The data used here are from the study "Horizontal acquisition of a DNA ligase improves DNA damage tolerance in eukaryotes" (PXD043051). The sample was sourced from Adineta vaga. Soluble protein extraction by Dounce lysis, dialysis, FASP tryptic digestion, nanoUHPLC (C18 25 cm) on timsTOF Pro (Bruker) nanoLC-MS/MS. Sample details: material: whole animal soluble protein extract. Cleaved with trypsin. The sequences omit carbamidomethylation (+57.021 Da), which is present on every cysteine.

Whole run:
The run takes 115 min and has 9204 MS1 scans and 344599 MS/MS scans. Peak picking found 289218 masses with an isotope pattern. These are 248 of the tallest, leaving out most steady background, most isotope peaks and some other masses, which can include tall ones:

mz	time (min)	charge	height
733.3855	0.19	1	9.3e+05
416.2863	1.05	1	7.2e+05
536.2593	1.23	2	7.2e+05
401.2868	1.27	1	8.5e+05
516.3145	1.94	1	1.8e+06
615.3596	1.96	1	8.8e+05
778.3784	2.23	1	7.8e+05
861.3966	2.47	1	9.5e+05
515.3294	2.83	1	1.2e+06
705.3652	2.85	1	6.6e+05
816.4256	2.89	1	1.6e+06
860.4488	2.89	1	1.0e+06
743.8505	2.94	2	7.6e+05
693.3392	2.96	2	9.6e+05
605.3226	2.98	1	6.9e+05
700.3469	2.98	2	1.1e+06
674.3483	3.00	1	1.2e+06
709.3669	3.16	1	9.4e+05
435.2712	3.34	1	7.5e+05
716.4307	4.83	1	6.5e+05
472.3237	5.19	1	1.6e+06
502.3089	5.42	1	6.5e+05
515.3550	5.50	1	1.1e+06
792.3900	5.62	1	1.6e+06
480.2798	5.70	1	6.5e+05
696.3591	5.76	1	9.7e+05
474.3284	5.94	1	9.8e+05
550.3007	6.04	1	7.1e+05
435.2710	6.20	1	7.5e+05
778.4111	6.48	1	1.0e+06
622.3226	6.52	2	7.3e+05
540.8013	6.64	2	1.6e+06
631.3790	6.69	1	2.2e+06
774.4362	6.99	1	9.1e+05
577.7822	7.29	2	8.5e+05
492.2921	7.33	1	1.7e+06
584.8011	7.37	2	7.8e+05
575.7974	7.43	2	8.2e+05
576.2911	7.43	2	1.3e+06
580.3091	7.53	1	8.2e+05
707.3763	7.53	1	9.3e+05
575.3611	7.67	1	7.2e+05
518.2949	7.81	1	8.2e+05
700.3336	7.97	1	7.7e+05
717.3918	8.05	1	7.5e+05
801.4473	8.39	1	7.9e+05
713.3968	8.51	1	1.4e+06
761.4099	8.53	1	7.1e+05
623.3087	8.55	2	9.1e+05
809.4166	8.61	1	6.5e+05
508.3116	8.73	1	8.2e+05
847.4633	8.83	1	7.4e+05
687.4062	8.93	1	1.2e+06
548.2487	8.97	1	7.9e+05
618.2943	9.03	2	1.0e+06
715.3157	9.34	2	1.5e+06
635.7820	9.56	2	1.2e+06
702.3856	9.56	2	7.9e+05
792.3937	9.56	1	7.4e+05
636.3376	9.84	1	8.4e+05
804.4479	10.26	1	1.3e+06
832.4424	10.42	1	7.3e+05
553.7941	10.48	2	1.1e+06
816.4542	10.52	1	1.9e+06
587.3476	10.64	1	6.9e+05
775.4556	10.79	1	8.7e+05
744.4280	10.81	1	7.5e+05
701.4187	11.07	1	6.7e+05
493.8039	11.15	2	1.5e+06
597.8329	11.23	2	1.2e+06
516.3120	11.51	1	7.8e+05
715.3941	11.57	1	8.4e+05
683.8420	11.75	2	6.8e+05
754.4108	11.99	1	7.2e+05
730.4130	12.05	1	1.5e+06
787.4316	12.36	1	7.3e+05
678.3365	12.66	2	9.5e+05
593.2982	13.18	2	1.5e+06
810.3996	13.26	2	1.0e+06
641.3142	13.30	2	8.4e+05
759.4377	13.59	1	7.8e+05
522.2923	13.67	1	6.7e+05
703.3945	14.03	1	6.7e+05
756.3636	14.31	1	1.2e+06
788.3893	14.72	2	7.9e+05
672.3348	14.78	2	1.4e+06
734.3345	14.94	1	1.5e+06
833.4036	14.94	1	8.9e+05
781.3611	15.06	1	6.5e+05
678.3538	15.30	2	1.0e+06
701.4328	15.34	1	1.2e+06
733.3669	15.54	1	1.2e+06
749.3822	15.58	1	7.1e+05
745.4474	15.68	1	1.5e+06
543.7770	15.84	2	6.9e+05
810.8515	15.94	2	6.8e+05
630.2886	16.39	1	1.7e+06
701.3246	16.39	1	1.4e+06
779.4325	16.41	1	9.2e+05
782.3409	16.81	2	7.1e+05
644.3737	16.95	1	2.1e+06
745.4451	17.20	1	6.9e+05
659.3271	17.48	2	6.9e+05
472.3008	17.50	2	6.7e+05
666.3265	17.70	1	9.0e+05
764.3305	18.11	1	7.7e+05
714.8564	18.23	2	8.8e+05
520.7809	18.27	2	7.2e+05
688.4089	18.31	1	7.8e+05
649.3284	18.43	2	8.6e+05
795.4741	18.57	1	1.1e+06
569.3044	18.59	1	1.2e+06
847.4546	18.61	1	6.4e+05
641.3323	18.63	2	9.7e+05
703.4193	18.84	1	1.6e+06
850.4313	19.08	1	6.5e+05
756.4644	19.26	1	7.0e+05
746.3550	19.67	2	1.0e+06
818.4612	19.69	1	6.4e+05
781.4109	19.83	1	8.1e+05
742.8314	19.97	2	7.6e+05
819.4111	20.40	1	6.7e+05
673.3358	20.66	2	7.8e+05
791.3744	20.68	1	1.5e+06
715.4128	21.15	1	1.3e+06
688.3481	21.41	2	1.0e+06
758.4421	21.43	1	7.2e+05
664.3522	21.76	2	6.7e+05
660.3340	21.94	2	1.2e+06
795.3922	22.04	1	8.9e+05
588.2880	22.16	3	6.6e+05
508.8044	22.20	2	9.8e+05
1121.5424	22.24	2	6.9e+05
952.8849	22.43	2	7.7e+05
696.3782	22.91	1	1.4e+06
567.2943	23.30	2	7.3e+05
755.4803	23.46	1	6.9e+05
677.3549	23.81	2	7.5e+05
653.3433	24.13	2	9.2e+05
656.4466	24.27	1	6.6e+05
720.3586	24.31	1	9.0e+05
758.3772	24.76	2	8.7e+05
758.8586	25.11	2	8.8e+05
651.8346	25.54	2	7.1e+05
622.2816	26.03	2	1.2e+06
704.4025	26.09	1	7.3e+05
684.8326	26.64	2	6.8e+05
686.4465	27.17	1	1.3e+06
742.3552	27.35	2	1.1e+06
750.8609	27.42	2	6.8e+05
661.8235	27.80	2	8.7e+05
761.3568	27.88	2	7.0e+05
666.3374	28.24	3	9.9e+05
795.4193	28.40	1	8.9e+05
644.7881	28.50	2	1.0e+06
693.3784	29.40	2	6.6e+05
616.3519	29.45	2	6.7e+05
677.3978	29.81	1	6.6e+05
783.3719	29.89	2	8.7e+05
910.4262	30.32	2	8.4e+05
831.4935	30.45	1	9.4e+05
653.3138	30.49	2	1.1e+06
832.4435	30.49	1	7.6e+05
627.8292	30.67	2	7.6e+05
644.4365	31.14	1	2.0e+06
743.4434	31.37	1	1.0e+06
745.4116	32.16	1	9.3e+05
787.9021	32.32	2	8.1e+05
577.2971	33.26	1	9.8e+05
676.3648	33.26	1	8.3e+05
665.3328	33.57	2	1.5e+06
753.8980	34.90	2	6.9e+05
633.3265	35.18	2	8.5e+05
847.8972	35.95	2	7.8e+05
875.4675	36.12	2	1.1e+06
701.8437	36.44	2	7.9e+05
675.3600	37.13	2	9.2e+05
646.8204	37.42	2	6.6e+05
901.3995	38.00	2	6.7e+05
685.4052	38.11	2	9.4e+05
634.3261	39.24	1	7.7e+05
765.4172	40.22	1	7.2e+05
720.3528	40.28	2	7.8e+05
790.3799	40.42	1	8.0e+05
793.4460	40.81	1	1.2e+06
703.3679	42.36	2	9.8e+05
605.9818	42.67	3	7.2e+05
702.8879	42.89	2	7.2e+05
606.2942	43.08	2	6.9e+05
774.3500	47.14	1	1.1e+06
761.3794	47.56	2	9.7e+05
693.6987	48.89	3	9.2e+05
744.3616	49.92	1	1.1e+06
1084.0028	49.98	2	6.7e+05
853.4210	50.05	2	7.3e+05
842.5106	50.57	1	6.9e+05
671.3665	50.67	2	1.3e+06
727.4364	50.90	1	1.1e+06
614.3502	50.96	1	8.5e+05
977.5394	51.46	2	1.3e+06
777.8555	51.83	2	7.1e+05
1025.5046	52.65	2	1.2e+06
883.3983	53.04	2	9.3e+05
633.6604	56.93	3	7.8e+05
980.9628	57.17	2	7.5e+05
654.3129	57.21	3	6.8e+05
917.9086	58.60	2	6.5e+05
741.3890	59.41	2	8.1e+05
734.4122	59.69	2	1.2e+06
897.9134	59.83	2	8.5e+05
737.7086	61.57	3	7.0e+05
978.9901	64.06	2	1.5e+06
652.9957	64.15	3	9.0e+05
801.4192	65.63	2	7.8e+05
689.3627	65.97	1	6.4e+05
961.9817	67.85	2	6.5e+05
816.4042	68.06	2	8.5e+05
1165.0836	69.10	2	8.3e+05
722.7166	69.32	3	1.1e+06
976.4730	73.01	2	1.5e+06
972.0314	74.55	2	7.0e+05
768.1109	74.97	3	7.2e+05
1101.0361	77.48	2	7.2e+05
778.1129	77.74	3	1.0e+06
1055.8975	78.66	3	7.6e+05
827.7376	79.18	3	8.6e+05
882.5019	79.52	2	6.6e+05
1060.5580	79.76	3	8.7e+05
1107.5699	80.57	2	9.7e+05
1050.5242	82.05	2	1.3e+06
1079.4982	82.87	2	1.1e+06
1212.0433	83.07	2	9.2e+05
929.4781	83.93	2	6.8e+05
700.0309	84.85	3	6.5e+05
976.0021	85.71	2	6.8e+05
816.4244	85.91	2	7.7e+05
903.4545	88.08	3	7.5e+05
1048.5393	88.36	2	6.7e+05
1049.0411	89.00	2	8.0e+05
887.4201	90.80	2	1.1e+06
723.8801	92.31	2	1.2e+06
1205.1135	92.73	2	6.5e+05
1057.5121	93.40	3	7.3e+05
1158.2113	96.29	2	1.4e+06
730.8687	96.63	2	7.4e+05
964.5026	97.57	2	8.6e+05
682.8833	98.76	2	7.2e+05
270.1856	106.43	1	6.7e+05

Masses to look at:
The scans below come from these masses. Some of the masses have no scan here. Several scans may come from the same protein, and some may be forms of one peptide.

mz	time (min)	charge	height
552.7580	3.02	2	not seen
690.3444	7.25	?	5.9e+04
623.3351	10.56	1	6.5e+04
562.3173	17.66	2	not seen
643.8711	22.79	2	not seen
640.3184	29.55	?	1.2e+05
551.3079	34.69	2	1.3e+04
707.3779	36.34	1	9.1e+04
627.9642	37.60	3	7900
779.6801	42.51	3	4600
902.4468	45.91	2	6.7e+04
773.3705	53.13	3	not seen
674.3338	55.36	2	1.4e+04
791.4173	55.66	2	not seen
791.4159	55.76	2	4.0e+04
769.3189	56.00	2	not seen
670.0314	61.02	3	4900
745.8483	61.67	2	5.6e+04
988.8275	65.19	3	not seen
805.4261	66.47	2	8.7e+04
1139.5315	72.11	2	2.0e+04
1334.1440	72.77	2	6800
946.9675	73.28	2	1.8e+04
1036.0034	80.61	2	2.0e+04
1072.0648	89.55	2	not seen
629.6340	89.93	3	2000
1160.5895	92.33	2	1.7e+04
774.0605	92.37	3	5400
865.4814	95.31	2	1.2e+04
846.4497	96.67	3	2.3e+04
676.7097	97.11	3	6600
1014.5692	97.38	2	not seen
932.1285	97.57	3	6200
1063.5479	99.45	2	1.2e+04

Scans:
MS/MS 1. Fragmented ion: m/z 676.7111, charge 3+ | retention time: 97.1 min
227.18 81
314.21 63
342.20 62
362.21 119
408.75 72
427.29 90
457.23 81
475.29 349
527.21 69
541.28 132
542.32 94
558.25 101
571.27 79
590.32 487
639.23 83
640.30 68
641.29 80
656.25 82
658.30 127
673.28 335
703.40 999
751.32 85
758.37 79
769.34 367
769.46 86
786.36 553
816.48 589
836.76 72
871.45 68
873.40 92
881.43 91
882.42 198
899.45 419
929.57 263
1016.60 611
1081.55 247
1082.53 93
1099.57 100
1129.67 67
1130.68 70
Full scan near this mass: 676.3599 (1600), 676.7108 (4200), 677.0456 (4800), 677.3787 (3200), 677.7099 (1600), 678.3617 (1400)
What it could be: {"LLDDNSQLISLILDLQSK": "very strong"}
Source protein: SS18 N-terminal domain-containing protein (OKA104_LOCUS6422, A0A815EEW1, Adineta steineri)
Fragment matches:
- b2, 227.18
- a3, 314.21
- b3, 342.20
- y3, 362.21
- y7²⁺, 408.75
- LISL internal, 427.29
- b4, 457.23
- y4, 475.29
- b5, 571.27
- y5, 590.32
- b6-H2O, 640.30
- b6, 658.30
- y6, 703.40
- a7, 758.37
- b7-NH3, 769.34
- b7, 786.36
- y7, 816.48
- a8, 871.45
- b8-H2O, 881.43
- b8-NH3, 882.42
- b8, 899.45
- y8, 929.57
- y9, 1016.60
- b10-H2O, 1081.55
- b10, 1099.57
- y10, 1129.67
- y10+i, 1130.68

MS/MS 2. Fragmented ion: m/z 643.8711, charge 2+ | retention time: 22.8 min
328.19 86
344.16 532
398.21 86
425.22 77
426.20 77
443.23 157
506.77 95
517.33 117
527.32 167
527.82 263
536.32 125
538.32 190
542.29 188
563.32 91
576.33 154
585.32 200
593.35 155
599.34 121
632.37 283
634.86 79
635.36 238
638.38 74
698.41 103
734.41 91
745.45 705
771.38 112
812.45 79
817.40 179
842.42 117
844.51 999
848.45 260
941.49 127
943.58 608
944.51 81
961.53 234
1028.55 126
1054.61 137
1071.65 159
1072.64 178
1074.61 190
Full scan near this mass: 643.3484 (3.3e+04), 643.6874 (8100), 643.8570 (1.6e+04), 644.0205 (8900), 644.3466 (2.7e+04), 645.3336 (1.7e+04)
What it could be: {"TNQVVIDKELK": "very strong"}
Source protein: ADF-H domain-containing protein (EDS130_LOCUS23175, A0A814LR18, Adineta ricciae)
Fragment matches:
- VID internal, 328.19
- b3, 344.16
- b4-H2O, 425.22
- b4-NH3, 426.20
- b4, 443.23
- y4, 517.33
- y9-H2O²⁺, 527.32
- y9-NH3²⁺, 527.82
- y9²⁺, 536.32
- b5, 542.29
- y10²⁺, 593.35
- y5, 632.37
- precursor-H2O²⁺, 634.86
- precursor-NH3²⁺, 635.36
- y6, 745.45
- y7, 844.51
- y8, 943.58
- y9-NH3, 1054.61
- y9, 1071.65

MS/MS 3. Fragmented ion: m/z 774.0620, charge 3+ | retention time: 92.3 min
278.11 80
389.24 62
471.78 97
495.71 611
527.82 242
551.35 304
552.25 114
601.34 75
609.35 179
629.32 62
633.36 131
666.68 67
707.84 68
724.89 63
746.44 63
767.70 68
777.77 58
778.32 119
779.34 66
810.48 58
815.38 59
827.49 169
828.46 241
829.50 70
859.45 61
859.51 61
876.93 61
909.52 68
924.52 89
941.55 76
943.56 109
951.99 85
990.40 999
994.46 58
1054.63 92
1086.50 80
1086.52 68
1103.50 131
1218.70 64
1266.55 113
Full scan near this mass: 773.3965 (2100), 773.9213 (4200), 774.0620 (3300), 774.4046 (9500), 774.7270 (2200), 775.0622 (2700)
What it could be: {"VQYPLNLILYIPDGCGTNNR": "strong"}
Source protein: ADF-H domain-containing protein (EDS130_LOCUS23175, A0A814LR18, Adineta ricciae)
Fragment matches:
- y9²⁺, 495.71
- PLNLI internal, 551.35
- y10²⁺, 552.25
- y7, 778.32
- b7, 828.46
- b8-NH3, 924.52
- b8, 941.55
- y9, 990.40
- b9, 1054.63
- y10, 1103.50
- y11, 1266.55

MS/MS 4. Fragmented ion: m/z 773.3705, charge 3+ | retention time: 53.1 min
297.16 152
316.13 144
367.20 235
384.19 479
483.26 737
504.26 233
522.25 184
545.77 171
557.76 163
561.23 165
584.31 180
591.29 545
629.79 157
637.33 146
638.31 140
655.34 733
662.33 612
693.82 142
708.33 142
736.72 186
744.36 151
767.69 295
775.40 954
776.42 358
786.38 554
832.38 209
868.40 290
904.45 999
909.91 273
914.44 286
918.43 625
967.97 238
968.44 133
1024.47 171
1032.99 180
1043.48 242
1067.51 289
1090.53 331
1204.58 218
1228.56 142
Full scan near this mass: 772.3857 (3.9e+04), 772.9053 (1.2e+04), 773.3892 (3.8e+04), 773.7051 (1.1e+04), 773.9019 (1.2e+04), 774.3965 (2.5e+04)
What it could be: unknown

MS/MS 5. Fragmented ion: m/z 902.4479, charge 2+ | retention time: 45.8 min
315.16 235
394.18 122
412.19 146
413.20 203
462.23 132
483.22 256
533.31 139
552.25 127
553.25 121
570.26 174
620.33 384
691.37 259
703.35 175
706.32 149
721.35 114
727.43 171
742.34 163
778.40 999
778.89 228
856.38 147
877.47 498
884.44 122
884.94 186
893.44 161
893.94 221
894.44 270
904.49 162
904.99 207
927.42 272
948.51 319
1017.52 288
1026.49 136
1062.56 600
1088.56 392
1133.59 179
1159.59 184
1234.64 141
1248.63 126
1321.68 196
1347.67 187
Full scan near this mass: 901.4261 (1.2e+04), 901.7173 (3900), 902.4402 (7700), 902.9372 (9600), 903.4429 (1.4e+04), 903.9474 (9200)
What it could be: {"FTYASTANAVSASSGITR": "very strong"}
Source protein: ADF-H domain-containing protein (EDS130_LOCUS23175, A0A814LR18, Adineta ricciae)
Fragment matches:
- b3-H2O, 394.18
- b3, 412.19
- b4, 483.22
- y5, 533.31
- b5-H2O, 552.25
- b5, 570.26
- y6, 620.33
- y7, 691.37
- b7, 742.34
- y8, 778.40
- b8, 856.38
- y9, 877.47
- precursor-H2O²⁺, 893.44
- precursor-NH3²⁺, 893.94
- precursor-NH3²⁺+i, 894.44
- b9, 927.42
- y10, 948.51
- b10, 1026.49
- y11, 1062.56
- y12, 1133.59
- y13, 1234.64
- y14, 1321.68

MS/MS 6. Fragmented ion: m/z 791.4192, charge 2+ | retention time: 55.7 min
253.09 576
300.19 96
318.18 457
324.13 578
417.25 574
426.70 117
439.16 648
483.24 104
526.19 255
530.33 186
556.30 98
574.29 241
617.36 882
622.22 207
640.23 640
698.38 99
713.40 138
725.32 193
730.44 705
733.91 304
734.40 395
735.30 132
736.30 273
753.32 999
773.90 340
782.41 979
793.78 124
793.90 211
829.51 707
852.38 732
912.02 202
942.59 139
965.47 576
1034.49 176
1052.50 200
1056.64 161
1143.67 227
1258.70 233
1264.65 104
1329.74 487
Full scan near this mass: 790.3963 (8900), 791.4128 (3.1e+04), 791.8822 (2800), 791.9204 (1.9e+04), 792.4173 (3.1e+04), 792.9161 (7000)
What it could be: {"DHADSNIVISLVGNK": "very strong"}
Source protein: a variant or close relative of Uncharacterized protein (EDS130_LOCUS4444, A0A813SC11, Adineta ricciae)
Fragment matches:
- b2, 253.09
- VIS internal, 300.19
- y3, 318.18
- b3, 324.13
- y4, 417.25
- b8²⁺, 426.70
- b4, 439.16
- b9²⁺, 483.24
- b5, 526.19
- y5, 530.33
- b11-H2O²⁺, 574.29
- y6, 617.36
- b6-H2O, 622.22
- b6, 640.23
- a7, 725.32
- y7, 730.44
- y14²⁺, 733.91
- y14²⁺+i, 734.40
- b7-H2O, 735.30
- b7, 753.32
- precursor-H2O²⁺, 782.41
- y8, 829.51
- b8, 852.38
- y9, 942.59
- b9, 965.47
- b10-H2O, 1034.49
- b10, 1052.50
- y10, 1056.64
- y11, 1143.67
- y12, 1258.70
- b12, 1264.65
- y13, 1329.74

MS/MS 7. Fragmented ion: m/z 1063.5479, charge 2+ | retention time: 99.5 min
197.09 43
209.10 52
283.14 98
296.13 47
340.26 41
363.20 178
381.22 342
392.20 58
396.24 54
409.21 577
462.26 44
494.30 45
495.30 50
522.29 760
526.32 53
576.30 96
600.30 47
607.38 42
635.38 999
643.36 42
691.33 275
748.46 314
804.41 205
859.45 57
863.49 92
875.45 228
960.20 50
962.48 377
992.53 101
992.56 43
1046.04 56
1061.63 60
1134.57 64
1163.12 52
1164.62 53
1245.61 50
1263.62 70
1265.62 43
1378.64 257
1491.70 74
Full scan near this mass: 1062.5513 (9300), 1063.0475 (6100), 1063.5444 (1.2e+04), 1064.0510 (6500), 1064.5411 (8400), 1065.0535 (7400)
What it could be: {"(pyro)-QPSILLLDEATSALDNVSEK": "very strong"}
Source protein: Uncharacterized protein (VCS650_LOCUS25051, A0A814VMQ6, Adineta steineri)
Fragment matches:
- b2, 209.10
- b3, 296.13
- a4, 381.22
- b4, 409.21
- y4, 462.26
- a5, 494.30
- b5, 522.29
- y5, 576.30
- a6, 607.38
- b6, 635.38
- y6, 691.33
- b7, 748.46
- y7, 804.41
- y16²⁺, 859.45
- b8, 863.49
- y8, 875.45
- y9, 962.48
- b9, 992.53
- y11, 1134.57
- b11, 1164.62
- y12-H2O, 1245.61
- y12, 1263.62
- y13, 1378.64
- y14, 1491.70

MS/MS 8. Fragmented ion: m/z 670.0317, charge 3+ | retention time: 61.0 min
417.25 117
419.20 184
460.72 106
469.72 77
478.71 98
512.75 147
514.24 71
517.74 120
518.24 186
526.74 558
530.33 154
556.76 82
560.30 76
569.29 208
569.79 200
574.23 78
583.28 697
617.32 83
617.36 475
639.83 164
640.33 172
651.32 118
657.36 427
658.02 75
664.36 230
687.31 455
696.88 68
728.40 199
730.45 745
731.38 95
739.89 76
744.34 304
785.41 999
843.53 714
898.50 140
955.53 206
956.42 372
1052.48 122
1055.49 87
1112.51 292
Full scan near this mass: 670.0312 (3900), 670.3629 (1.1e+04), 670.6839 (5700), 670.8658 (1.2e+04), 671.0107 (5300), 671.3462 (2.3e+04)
What it could be: {"ELRDHADTNIIISLVGNK": "very strong"}
Source protein: Uncharacterized protein (EDS130_LOCUS4444, A0A813SC11, Adineta ricciae)
Fragment matches:
- y4, 417.25
- b8-H2O²⁺, 460.72
- b8²⁺, 469.72
- b9-H2O²⁺, 517.74
- b9²⁺, 526.74
- y5, 530.33
- b10²⁺, 583.28
- y6, 617.36
- b11²⁺, 639.83
- b11²⁺+i, 640.33
- b5, 651.32
- precursor-NH3³⁺, 664.36
- y7, 730.45
- b13²⁺, 739.89
- y8, 843.53
- b9, 1052.48

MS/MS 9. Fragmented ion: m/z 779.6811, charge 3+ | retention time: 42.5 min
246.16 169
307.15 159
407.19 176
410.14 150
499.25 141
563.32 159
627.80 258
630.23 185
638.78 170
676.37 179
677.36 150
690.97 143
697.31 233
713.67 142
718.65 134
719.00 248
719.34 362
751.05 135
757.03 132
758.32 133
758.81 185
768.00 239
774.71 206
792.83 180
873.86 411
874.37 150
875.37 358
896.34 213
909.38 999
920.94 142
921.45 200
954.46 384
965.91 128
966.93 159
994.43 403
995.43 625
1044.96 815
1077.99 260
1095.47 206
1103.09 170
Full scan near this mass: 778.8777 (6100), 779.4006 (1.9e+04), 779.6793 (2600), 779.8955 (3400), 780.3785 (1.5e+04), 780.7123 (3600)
What it could be: {"FTTGIAYDDDTLKHECYCK": "weak", "FTTGLAYDDDTLKHECYCK": "weak"}
The I/L forms fit the peaks equally well.
Source protein: histone deacetylase (EDS130_LOCUS18090, A0A814LDC1, Adineta ricciae)
Fragment matches, taking the likeliest candidate:
- y2, 307.15
- b4, 407.19
- y4, 630.23
- y13²⁺, 873.86
- y6, 896.34
- y14²⁺, 909.38
- y15²⁺, 965.91
- y16²⁺, 994.43
- y17²⁺, 1044.96
- y18²⁺, 1095.47

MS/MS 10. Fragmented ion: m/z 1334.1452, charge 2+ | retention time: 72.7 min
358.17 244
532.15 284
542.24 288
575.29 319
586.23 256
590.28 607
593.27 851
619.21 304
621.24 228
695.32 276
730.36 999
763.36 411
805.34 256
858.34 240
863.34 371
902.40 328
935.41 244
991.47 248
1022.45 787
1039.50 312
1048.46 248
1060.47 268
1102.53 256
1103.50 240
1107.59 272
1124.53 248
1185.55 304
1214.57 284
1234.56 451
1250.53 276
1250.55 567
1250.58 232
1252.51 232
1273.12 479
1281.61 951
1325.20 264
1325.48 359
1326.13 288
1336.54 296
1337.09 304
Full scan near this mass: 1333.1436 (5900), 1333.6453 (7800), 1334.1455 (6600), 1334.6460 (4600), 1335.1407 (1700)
What it could be: none found

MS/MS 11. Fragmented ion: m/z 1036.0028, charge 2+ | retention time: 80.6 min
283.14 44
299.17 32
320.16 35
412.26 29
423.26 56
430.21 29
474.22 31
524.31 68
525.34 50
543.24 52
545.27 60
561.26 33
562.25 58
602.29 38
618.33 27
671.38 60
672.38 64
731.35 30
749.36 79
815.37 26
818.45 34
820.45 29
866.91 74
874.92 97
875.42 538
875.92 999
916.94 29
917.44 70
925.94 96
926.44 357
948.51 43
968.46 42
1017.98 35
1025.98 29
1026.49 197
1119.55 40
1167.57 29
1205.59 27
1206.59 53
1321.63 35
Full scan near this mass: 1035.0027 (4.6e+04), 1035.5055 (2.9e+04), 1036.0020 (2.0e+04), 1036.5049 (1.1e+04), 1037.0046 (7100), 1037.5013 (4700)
What it could be: {"FATPQGFSSGEQFYTYLK": "strong"}
Source protein: Parahox neighbor (JYZ213_LOCUS37432, A0A815KSW8, Adineta steineri)
Fragment matches:
- b3, 320.16
- y3, 423.26
- y4, 524.31
- b5, 545.27
- b6, 602.29
- b7-H2O, 731.35
- b7, 749.36

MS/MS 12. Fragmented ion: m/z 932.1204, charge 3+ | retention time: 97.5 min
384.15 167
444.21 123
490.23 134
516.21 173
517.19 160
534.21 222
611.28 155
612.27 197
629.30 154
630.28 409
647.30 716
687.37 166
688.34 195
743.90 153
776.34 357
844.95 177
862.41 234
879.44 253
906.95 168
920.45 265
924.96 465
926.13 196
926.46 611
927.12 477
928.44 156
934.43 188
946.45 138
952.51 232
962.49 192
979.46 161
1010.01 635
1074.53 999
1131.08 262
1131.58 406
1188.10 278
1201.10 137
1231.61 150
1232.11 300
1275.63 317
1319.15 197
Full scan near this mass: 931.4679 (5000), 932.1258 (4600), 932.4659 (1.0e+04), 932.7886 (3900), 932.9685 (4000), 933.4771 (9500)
What it could be: {"STSSANVEGICAMLNHAVSILDSVYR": "strong"}
Source protein: Conserved oligomeric Golgi complex subunit 4 (BJG266_LOCUS12910, A0A814CVX7, Adineta steineri)
Fragment matches:
- b7-H2O, 629.30
- b7-NH3, 630.28
- b7, 647.30
- y12²⁺, 687.37
- y13²⁺, 743.90
- b8, 776.34
- y15²⁺, 844.95
- y16²⁺, 924.96
- precursor-H2O³⁺, 926.13
- precursor-H2O³⁺+i, 926.46
- b10-H2O, 928.44
- b10, 946.45
- y8, 952.51
- y18²⁺, 1010.01
- y19²⁺, 1074.53

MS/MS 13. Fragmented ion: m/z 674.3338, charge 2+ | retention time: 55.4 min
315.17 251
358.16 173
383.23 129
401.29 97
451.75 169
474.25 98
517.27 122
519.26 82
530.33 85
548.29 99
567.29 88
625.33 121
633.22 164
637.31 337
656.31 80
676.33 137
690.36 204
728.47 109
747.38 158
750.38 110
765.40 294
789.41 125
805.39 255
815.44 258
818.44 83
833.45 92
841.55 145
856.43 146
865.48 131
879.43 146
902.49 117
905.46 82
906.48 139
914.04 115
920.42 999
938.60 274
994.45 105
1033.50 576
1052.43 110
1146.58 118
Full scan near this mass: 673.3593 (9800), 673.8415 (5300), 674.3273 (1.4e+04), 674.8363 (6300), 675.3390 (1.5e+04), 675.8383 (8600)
What it could be: {"SNLLDDCEIIR": "very strong"}
Source protein: histone deacetylase (EDS130_LOCUS18090, A0A814LDC1, Adineta ricciae)
Fragment matches:
- b3, 315.17
- y3, 401.29
- y4, 530.33
- y5, 690.36
- y6, 805.39
- y7, 920.42
- y8, 1033.50
- y9, 1146.58

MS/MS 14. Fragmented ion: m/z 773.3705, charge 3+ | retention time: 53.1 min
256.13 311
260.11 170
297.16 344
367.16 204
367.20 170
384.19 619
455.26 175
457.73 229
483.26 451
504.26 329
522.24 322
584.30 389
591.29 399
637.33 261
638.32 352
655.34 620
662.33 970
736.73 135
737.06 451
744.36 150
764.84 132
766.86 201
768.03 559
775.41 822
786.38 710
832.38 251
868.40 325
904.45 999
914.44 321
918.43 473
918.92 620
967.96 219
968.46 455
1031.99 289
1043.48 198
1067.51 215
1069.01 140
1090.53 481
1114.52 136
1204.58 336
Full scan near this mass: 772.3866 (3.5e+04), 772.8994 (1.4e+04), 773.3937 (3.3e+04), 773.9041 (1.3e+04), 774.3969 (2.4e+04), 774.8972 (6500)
What it could be: unassigned

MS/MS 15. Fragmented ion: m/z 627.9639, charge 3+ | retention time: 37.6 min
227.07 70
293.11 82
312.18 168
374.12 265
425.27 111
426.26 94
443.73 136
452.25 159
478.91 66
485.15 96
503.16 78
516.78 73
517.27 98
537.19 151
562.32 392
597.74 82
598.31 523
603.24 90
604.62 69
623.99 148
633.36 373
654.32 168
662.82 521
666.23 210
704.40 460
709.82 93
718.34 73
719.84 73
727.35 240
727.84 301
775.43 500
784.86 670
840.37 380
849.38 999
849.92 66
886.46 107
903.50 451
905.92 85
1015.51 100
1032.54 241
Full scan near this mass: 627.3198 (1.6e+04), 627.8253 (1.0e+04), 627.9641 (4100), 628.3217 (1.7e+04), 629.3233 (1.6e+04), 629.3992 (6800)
What it could be: {"ALEDEEYEQAAAHIHR": "very strong"}
Source protein: Conserved oligomeric Golgi complex subunit 4 (BJG266_LOCUS12910, A0A814CVX7, Adineta steineri)
Fragment matches:
- EY internal, 293.11
- y2, 312.18
- EDE internal, 374.12
- y3, 425.27
- y8-NH3²⁺, 443.73
- y8²⁺, 452.25
- EDEE internal, 503.16
- y9²⁺, 516.78
- y4, 562.32
- y10²⁺, 598.31
- y5, 633.36
- y11-NH3²⁺, 654.32
- y11²⁺, 662.82
- y6, 704.40
- y12-H2O²⁺, 718.34
- y12²⁺, 727.35
- y12²⁺+i, 727.84
- y7, 775.43
- y13²⁺, 784.86
- y14-H2O²⁺, 840.37
- y14²⁺, 849.38
- y8-NH3, 886.46
- y8, 903.50
- y15²⁺, 905.92
- y9-NH3, 1015.51
- y9, 1032.54

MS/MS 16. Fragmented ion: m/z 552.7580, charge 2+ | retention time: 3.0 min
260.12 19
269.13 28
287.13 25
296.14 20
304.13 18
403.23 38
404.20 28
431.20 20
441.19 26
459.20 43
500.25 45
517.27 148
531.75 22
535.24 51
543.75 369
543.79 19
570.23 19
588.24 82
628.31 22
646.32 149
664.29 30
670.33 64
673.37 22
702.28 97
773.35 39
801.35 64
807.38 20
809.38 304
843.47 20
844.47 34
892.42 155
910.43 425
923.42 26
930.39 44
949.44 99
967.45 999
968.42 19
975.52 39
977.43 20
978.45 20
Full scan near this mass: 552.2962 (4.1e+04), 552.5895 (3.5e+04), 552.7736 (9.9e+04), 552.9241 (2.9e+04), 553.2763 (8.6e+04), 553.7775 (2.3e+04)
What it could be: {"HGTYENVER": "very strong"}
Source protein: Uncharacterized protein (EDS130_LOCUS4444, A0A813SC11, Adineta ricciae)
Fragment matches:
- y2-NH3, 287.13
- b3, 296.14
- y3, 403.23
- a4, 431.20
- b4-H2O, 441.19
- b4, 459.20
- y4-NH3, 500.25
- y4, 517.27
- precursor-H2O²⁺, 543.75
- b5-H2O, 570.23
- b5, 588.24
- y5-H2O, 628.31
- y5, 646.32
- b6, 702.28
- a7, 773.35
- b7, 801.35
- y6, 809.38
- y7-H2O, 892.42
- y7, 910.43
- b8, 930.39
- y8-H2O, 949.44
- y8, 967.45

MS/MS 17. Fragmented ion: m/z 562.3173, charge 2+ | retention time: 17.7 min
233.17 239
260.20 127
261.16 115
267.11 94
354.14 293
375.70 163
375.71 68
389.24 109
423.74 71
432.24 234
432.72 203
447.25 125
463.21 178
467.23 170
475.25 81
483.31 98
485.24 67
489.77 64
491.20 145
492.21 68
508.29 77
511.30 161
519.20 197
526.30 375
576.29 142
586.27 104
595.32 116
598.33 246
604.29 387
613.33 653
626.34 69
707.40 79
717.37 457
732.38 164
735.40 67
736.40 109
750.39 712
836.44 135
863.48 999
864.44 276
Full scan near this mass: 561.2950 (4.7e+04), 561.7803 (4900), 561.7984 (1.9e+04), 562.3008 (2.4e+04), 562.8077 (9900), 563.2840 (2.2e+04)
What it could be: {"FILHSHELK": "very strong"}
Source protein: ADF-H domain-containing protein (EDS130_LOCUS23175, A0A814LR18, Adineta ricciae)
Fragment matches:
- a2, 233.17
- y2, 260.20
- b2, 261.16
- HE internal, 267.11
- SHE internal, 354.14
- y6²⁺, 375.70
- y3, 389.24
- y7²⁺, 432.24
- b7²⁺, 432.72
- SHEL internal, 467.23
- LHSH internal, 475.25
- a4, 483.31
- HSHE internal, 491.20
- y4-H2O, 508.29
- b4, 511.30
- y4, 526.30
- y5-H2O, 595.32
- b5, 598.33
- y5, 613.33
- a6, 707.40
- b6-H2O, 717.37
- y6-H2O, 732.38
- b6, 735.40
- y6, 750.39
- a7, 836.44
- y7, 863.48
- b7, 864.44

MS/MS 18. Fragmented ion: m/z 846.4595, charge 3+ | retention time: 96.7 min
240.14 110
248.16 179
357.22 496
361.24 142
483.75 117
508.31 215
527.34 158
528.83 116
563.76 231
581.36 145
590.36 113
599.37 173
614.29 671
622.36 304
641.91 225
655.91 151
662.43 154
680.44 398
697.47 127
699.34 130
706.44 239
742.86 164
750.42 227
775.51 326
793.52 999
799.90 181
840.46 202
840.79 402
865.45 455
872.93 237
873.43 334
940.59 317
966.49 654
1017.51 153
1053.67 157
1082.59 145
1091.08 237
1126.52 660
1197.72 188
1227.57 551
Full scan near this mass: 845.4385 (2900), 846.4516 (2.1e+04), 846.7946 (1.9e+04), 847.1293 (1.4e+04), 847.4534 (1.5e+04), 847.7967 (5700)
What it could be: unknown

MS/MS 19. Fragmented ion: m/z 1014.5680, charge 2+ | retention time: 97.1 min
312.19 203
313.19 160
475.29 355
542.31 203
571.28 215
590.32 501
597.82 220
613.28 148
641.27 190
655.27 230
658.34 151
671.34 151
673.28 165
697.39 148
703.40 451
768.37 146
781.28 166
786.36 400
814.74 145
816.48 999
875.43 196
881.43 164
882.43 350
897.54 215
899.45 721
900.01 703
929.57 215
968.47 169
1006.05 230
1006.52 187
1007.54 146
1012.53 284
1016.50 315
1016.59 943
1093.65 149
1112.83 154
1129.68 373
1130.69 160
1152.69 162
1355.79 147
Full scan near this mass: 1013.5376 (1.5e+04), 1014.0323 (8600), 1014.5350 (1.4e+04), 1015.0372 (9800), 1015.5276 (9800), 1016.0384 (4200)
Same neutral mass as scan 1, at another charge and at about the same time. Recurring here: scan 1's b8, y4, y5, y6, y7, y8, y9 and y10.
What it could be: {"LLDDNSQLISLILDLQSK": "very strong"}
Source protein: SS18 N-terminal domain-containing protein (OKA104_LOCUS6422, A0A815EEW1, Adineta steineri)
Fragment matches:
- y4, 475.29
- b5, 571.28
- y5, 590.32
- b6-NH3, 641.27
- y6, 703.40
- b7, 786.36
- y7, 816.48
- b8-H2O, 881.43
- b8-NH3, 882.43
- b8, 899.45
- y8, 929.57
- precursor-NH3²⁺, 1006.05
- b9, 1012.53
- y9, 1016.59
- y10, 1129.68

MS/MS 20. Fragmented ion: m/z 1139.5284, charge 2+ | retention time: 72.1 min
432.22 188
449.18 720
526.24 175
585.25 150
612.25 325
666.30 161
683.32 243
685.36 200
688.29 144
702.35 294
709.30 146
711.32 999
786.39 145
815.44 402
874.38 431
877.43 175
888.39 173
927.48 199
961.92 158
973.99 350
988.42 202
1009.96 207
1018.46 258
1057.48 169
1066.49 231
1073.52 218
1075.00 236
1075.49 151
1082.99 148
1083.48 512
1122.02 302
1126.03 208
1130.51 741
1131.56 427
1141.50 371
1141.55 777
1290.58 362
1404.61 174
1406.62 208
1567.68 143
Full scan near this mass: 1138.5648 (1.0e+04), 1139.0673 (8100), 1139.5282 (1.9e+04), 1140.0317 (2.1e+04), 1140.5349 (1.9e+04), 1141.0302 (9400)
What it could be: unassigned
A peptide near this m/z would explain some peaks: FWDYVYNGCEELNNGIER, 2+, precursor 1139.50. Ions: b3 449.18, y6 702.35, b5 711.32, y7 815.44, b6 874.38, b7 988.42, y9 1073.52, y11 1290.58, y12 1404.61, y13 1567.68

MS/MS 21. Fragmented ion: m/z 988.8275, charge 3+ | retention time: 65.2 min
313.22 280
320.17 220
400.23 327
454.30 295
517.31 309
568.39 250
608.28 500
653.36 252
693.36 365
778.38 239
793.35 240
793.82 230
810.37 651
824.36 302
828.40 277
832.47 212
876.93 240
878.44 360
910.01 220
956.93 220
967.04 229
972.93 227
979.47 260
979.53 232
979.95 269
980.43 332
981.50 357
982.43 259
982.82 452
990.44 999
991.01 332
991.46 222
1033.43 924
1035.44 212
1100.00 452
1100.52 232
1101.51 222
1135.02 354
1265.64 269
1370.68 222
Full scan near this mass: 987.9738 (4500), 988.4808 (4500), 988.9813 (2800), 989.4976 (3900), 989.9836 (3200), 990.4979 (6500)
What it could be: no reliable match

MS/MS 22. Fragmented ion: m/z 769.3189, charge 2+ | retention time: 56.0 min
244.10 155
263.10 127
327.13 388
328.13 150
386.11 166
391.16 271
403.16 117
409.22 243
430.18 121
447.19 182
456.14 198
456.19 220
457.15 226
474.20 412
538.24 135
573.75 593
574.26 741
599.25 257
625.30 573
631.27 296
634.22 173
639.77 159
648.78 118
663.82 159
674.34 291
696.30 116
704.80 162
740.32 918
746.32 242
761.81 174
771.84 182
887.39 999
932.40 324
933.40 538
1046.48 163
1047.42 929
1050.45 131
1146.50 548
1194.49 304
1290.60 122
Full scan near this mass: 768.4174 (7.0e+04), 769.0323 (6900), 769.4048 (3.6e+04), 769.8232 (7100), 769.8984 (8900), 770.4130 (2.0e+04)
What it could be: {"QNTFCFDSESFR": "very strong"}
Source protein: G domain-containing protein (EDS130_LOCUS5335, A0A813TKE6, Adineta ricciae)
Fragment matches:
- FD internal, 263.10
- b3-NH3, 327.13
- y3, 409.22
- b4-NH3, 474.20
- y5, 625.30
- b5-NH3, 634.22
- y10-NH3²⁺, 639.77
- y6, 740.32
- y7, 887.39
- y8, 1047.42
- y9, 1194.49

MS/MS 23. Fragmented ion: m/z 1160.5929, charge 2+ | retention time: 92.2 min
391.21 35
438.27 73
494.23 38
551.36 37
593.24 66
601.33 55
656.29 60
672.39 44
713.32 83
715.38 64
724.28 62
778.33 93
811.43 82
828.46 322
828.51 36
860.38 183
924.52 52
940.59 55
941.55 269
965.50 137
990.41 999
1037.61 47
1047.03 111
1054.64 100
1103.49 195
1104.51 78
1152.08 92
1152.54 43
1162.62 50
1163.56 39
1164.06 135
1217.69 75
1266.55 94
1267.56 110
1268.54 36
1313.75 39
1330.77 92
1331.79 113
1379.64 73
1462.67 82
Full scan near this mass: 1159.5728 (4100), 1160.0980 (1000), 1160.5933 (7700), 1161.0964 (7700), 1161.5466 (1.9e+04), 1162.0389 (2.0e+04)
The same neutral mass as scan 3, in a different charge state and at about the same time. Recurring here: scan 3's b7, b8, b9, y7, y9, y10 and y11.
What it could be: {"VQYPLNLILYIPDGCGTNNR": "very strong"}
Source protein: ADF-H domain-containing protein (EDS130_LOCUS23175, A0A814LR18, Adineta ricciae)
Fragment matches:
- PLNL internal, 438.27
- PLNLI internal, 551.36
- b5, 601.33
- b6, 715.38
- y7, 778.33
- b7-NH3, 811.43
- b7, 828.46
- b8-NH3, 924.52
- b8, 941.55
- y17²⁺, 965.50
- y9, 990.41
- b9-NH3, 1037.61
- y18²⁺, 1047.03
- b9, 1054.64
- y10, 1103.49
- precursor-NH3²⁺, 1152.08
- b10, 1217.69
- y11, 1266.55
- y11+i, 1267.56
- b11-NH3, 1313.75
- b11, 1330.77
- b11+i, 1331.79
- y12, 1379.64
Likely also present: LYDTYGFPADLTQLMCEER, 2+, precursor 1161.53. Ions: y4 593.24, b5 656.29, y5 724.28, b7 860.38, y12 1462.67

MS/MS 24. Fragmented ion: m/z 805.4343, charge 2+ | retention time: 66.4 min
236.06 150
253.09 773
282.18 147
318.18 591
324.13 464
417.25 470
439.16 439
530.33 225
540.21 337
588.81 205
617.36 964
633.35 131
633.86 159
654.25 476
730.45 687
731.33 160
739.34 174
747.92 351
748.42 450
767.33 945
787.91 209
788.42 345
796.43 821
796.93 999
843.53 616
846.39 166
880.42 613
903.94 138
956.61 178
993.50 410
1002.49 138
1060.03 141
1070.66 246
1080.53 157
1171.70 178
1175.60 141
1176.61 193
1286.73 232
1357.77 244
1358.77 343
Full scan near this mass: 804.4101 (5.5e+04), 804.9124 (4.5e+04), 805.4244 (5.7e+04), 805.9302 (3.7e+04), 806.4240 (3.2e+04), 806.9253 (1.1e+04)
Against scan 8, this peptide measures about 398.22 Da lighter. Shared peaks include that scan's y4, y5, y6, y7 and y8. Shifted by that mass: that scan's b9 to 654.25 (b6 here).
What it could be: {"DHADTNIIISLVGNK": "very strong"}
Source protein: Uncharacterized protein (EDS130_LOCUS4444, A0A813SC11, Adineta ricciae)
Fragment matches:
- b2, 253.09
- y3, 318.18
- b3, 324.13
- y4, 417.25
- b4, 439.16
- y5, 530.33
- b5, 540.21
- y6, 617.36
- b6, 654.25
- y7, 730.45
- a7, 739.34
- y14²⁺, 747.92
- y14²⁺+i, 748.42
- b7, 767.33
- precursor-H2O²⁺, 796.43
- precursor-H2O²⁺+i, 796.93
- y8, 843.53
- b8, 880.42
- y9, 956.61
- b9, 993.50
- y10, 1070.66
- b10, 1080.53
- y11, 1171.70
- b11-H2O, 1175.60
- b11-H2O+i, 1176.61
- y12, 1286.73
- y13, 1357.77
- y13+i, 1358.77

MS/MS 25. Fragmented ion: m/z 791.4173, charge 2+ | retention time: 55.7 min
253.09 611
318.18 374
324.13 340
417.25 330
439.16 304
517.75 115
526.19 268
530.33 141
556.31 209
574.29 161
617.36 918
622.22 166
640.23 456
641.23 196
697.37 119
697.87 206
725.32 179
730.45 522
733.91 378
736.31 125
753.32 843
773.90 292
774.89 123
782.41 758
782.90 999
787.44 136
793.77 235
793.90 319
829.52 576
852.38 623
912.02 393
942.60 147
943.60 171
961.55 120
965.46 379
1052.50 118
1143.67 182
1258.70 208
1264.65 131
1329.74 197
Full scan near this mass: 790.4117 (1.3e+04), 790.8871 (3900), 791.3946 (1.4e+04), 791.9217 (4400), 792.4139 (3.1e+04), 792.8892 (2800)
Same precursor as scan 6 and at about the same time. Shared peaks include scan 6's y6, y7, y8, y9, y11, y12, y13 and y14²⁺.
What it could be: {"DHADSNIVISLVGNK": "very strong"}
Source protein: a variant or close relative of Uncharacterized protein (EDS130_LOCUS4444, A0A813SC11, Adineta ricciae)
Fragment matches:
- b2, 253.09
- y3, 318.18
- b3, 324.13
- y4, 417.25
- b4, 439.16
- b10-H2O²⁺, 517.75
- b5, 526.19
- y5, 530.33
- b11-H2O²⁺, 574.29
- y6, 617.36
- b6-H2O, 622.22
- b6, 640.23
- a7, 725.32
- y7, 730.45
- y14²⁺, 733.91
- b7, 753.32
- precursor-H2O²⁺, 782.41
- precursor-NH3²⁺, 782.90
- y8, 829.52
- b8, 852.38
- y9, 942.60
- y9+i, 943.60
- b9, 965.46
- b10, 1052.50
- y11, 1143.67
- y12, 1258.70
- b12, 1264.65
- y13, 1329.74

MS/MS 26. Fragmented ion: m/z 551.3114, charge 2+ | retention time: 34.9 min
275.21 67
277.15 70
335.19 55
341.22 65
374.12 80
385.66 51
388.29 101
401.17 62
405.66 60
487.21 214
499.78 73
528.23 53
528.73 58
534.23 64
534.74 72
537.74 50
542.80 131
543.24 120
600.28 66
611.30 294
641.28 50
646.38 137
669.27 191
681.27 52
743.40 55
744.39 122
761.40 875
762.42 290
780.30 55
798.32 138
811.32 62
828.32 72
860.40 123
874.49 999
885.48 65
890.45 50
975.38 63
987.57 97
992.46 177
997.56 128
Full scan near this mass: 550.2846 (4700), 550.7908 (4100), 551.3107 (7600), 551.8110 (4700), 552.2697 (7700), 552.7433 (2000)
What it could be: {"NLLDEELKK": "very strong"}
Source protein: Conserved oligomeric Golgi complex subunit 4 (BJG266_LOCUS12910, A0A814CVX7, Adineta steineri)
Fragment matches:
- y2, 275.21
- b3, 341.22
- y3, 388.29
- LDEE internal, 487.21
- precursor-NH3²⁺, 542.80
- y5, 646.38
- y6-H2O, 743.40
- y6, 761.40
- y7, 874.49
- y8, 987.57

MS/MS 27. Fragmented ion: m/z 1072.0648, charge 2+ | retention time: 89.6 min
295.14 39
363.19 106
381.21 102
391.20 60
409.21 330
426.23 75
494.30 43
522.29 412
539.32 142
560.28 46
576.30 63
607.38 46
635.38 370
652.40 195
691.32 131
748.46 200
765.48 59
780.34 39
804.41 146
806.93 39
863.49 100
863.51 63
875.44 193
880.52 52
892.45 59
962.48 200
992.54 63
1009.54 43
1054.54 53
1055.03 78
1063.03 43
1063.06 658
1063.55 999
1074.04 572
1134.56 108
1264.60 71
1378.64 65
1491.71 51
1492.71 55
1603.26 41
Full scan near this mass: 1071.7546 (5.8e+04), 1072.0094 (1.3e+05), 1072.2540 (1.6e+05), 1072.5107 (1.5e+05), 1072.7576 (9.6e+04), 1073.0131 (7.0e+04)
Relative to scan 7, the neutral mass is about 17.03 Da heavier. The peaks in common include that scan's y5, y6, y7, y8, y9, y11, y13 and y14. Shifted by that mass: that scan's b4 to 426.23, b5 to 539.32, b6 to 652.40, b7 to 765.48, b8 to 880.52.
What it could be: {"QPSILLLDEATSALDNVSEK": "very strong"}
Source protein: Uncharacterized protein (VCS650_LOCUS25051, A0A814VMQ6, Adineta steineri)
Fragment matches:
- b3-H2O, 295.14
- y3, 363.19
- b4-NH3, 409.21
- b4, 426.23
- b5-NH3, 522.29
- b5, 539.32
- y5, 576.30
- b6-NH3, 635.38
- b6, 652.40
- y6, 691.32
- b7-NH3, 748.46
- b7, 765.48
- y7, 804.41
- b8-NH3, 863.49
- y8, 875.44
- b8, 880.52
- y9, 962.48
- b9-NH3, 992.54
- b9, 1009.54
- precursor-H2O²⁺, 1063.06
- precursor-NH3²⁺, 1063.55
- y11, 1134.56
- y13, 1378.64
- y14, 1491.71
- y14+i, 1492.71

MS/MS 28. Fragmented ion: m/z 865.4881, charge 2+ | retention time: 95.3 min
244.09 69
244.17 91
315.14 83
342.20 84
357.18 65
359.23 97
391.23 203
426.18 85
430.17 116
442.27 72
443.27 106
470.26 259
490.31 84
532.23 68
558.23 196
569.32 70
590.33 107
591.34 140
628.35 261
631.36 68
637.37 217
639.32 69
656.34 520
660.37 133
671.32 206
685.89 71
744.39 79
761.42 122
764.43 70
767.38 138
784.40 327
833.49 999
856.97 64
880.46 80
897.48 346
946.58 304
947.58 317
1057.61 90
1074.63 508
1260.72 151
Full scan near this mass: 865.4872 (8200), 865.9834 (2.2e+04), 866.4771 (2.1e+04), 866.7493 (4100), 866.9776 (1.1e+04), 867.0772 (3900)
What it could be: {"ILDQWQLPVFVFPK": "weak", "LIDQWQLPVFVFPK": "weak"}
The I/L forms fit the peaks equally well.
Source protein: Uncharacterized protein (EDS130_LOCUS1855, A0A815IF81, Adineta ricciae)
Fragment matches, taking the likeliest candidate:
- DQ internal, 244.09
- y2, 244.17
- QW internal, 315.14
- b3, 342.20
- LDQ internal, 357.18
- y3, 391.23
- DQW internal, 430.17
- a4, 442.27
- PVFV internal, 443.27
- b4, 470.26
- y4, 490.31
- DQWQ internal, 558.23
- PVFVF internal, 590.33
- a5, 628.35
- y5, 637.37
- b5-NH3, 639.32
- b5, 656.34
- b6-NH3, 767.38
- b6, 784.40
- y7, 833.49
- precursor-NH3²⁺, 856.97
- b7-NH3, 880.46
- b7, 897.48
- y8, 946.58
- y8+i, 947.58
- y9-NH3, 1057.61
- y9, 1074.63
- y10, 1260.72

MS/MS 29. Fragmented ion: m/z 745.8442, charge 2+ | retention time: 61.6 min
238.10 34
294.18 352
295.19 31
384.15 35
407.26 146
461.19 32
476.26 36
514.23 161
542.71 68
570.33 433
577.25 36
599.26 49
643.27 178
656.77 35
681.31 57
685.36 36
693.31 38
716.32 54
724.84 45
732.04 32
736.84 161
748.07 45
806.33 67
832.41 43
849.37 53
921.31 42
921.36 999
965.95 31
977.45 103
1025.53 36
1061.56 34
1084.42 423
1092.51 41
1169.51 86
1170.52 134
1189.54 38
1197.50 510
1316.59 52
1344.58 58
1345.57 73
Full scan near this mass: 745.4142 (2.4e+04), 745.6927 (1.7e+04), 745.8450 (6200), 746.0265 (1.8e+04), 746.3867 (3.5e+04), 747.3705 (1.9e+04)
What it could be: {"(ac)-AREDEYDYLFK": "very strong"}
Source protein: Uncharacterized protein (EDS130_LOCUS4444, A0A813SC11, Adineta ricciae)
Fragment matches:
- y2, 294.18
- y3, 407.26
- b7²⁺, 461.19
- b4, 514.23
- b8²⁺, 542.71
- y4, 570.33
- b9²⁺, 599.26
- b5, 643.27
- y5, 685.36
- precursor-H2O²⁺, 736.84
- b6, 806.33
- b7, 921.36
- y7, 977.45
- b8, 1084.42
- y8, 1092.51
- a9, 1169.51
- b9, 1197.50
- b10, 1344.58
- b10+i, 1345.57

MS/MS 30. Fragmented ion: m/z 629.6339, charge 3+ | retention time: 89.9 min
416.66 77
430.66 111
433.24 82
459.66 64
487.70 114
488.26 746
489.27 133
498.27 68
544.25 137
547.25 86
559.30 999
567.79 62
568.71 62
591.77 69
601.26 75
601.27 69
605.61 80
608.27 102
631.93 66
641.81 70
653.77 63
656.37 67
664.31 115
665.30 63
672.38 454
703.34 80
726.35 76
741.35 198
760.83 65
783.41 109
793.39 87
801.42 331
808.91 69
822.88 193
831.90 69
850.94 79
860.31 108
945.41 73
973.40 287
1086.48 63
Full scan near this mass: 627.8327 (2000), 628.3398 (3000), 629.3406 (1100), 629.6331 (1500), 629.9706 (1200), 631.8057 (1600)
What it could be: unassigned

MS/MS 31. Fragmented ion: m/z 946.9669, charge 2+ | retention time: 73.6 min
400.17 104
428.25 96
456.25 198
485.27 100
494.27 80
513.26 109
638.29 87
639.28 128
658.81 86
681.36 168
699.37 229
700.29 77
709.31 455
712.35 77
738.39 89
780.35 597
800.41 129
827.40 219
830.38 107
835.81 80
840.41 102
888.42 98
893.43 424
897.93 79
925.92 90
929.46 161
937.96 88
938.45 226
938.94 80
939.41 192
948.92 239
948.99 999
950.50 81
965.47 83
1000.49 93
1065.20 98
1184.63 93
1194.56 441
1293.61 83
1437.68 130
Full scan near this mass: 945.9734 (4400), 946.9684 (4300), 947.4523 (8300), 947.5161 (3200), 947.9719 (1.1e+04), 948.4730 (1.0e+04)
What it could be: not identified

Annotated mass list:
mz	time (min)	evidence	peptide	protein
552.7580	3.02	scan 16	HGTYENVER	Uncharacterized protein (A0A813SC11)
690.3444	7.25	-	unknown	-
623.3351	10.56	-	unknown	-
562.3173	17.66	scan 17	FILHSHELK	ADF-H domain-containing protein (A0A814LR18)
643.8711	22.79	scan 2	TNQVVIDKELK	ADF-H domain-containing protein (A0A814LR18)
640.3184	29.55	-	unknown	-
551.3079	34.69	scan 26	NLLDEELKK	Conserved oligomeric Golgi complex subunit 4 (A0A814CVX7)
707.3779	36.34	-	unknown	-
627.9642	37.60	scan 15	ALEDEEYEQAAAHIHR	Conserved oligomeric Golgi complex subunit 4 (A0A814CVX7)
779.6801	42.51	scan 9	FTTGIAYDDDTLKHECYCK (I or L uncertain)	histone deacetylase (A0A814LDC1)
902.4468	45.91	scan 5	FTYASTANAVSASSGITR	ADF-H domain-containing protein (A0A814LR18)
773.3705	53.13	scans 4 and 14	unknown	-
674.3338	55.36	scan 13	SNLLDDCEIIR	histone deacetylase (A0A814LDC1)
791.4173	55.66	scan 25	DHADSNIVISLVGNK	a variant or close relative of Uncharacterized protein (A0A813SC11)
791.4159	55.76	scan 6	DHADSNIVISLVGNK	a variant or close relative of Uncharacterized protein (A0A813SC11)
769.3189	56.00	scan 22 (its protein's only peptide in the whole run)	QNTFCFDSESFR	G domain-containing protein (A0A813TKE6) (rests on one peptide)
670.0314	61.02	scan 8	ELRDHADTNIIISLVGNK	Uncharacterized protein (A0A813SC11)
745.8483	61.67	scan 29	(ac)-AREDEYDYLFK	Uncharacterized protein (A0A813SC11)
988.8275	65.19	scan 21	unknown	-
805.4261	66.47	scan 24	DHADTNIIISLVGNK	Uncharacterized protein (A0A813SC11)
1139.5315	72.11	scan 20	unknown	-
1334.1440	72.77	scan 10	unknown	-
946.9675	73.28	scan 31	unknown	-
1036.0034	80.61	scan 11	FATPQGFSSGEQFYTYLK	Parahox neighbor (A0A815KSW8)
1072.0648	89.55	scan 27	QPSILLLDEATSALDNVSEK	Uncharacterized protein (A0A814VMQ6)
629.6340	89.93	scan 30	unknown	-
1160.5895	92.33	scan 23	VQYPLNLILYIPDGCGTNNR	ADF-H domain-containing protein (A0A814LR18)
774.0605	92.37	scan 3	VQYPLNLILYIPDGCGTNNR	ADF-H domain-containing protein (A0A814LR18)
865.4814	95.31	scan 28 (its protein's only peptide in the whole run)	ILDQWQLPVFVFPK (I or L uncertain)	Uncharacterized protein (A0A815IF81) (rests on one peptide)
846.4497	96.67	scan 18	unknown	-
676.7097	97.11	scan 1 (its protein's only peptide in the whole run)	LLDDNSQLISLILDLQSK	SS18 N-terminal domain-containing protein (A0A815EEW1) (rests on one peptide)
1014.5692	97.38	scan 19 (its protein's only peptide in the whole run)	LLDDNSQLISLILDLQSK	SS18 N-terminal domain-containing protein (A0A815EEW1) (rests on one peptide)
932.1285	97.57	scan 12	STSSANVEGICAMLNHAVSILDSVYR	Conserved oligomeric Golgi complex subunit 4 (A0A814CVX7)
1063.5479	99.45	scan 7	(pyro)-QPSILLLDEATSALDNVSEK	Uncharacterized protein (A0A814VMQ6)

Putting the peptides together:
- Scans 2, 3, 5, 17 and 23: 4 peptides of ADF-H domain-containing protein (EDS130_LOCUS23175, A0A814LR18, Adineta ricciae). These scans cover residues 39-49, 67-75 and 81-118 of its 139 residues.
- Scans 6, 8, 16, 24, 25 and 29: 5 peptides of Uncharacterized protein (EDS130_LOCUS4444, A0A813SC11, Adineta ricciae) or of its close relatives.
- Scans 9 and 13: 2 peptides of histone deacetylase (EDS130_LOCUS18090, A0A814LDC1, Adineta ricciae). These scans cover residues 349-367 and 389-399 of its 745 residues.
- Scans 12, 15 and 26: 3 peptides of Conserved oligomeric Golgi complex subunit 4 (BJG266_LOCUS12910, A0A814CVX7, Adineta steineri). These scans cover residues 111-126, 434-459 and 523-531 of its 742 residues.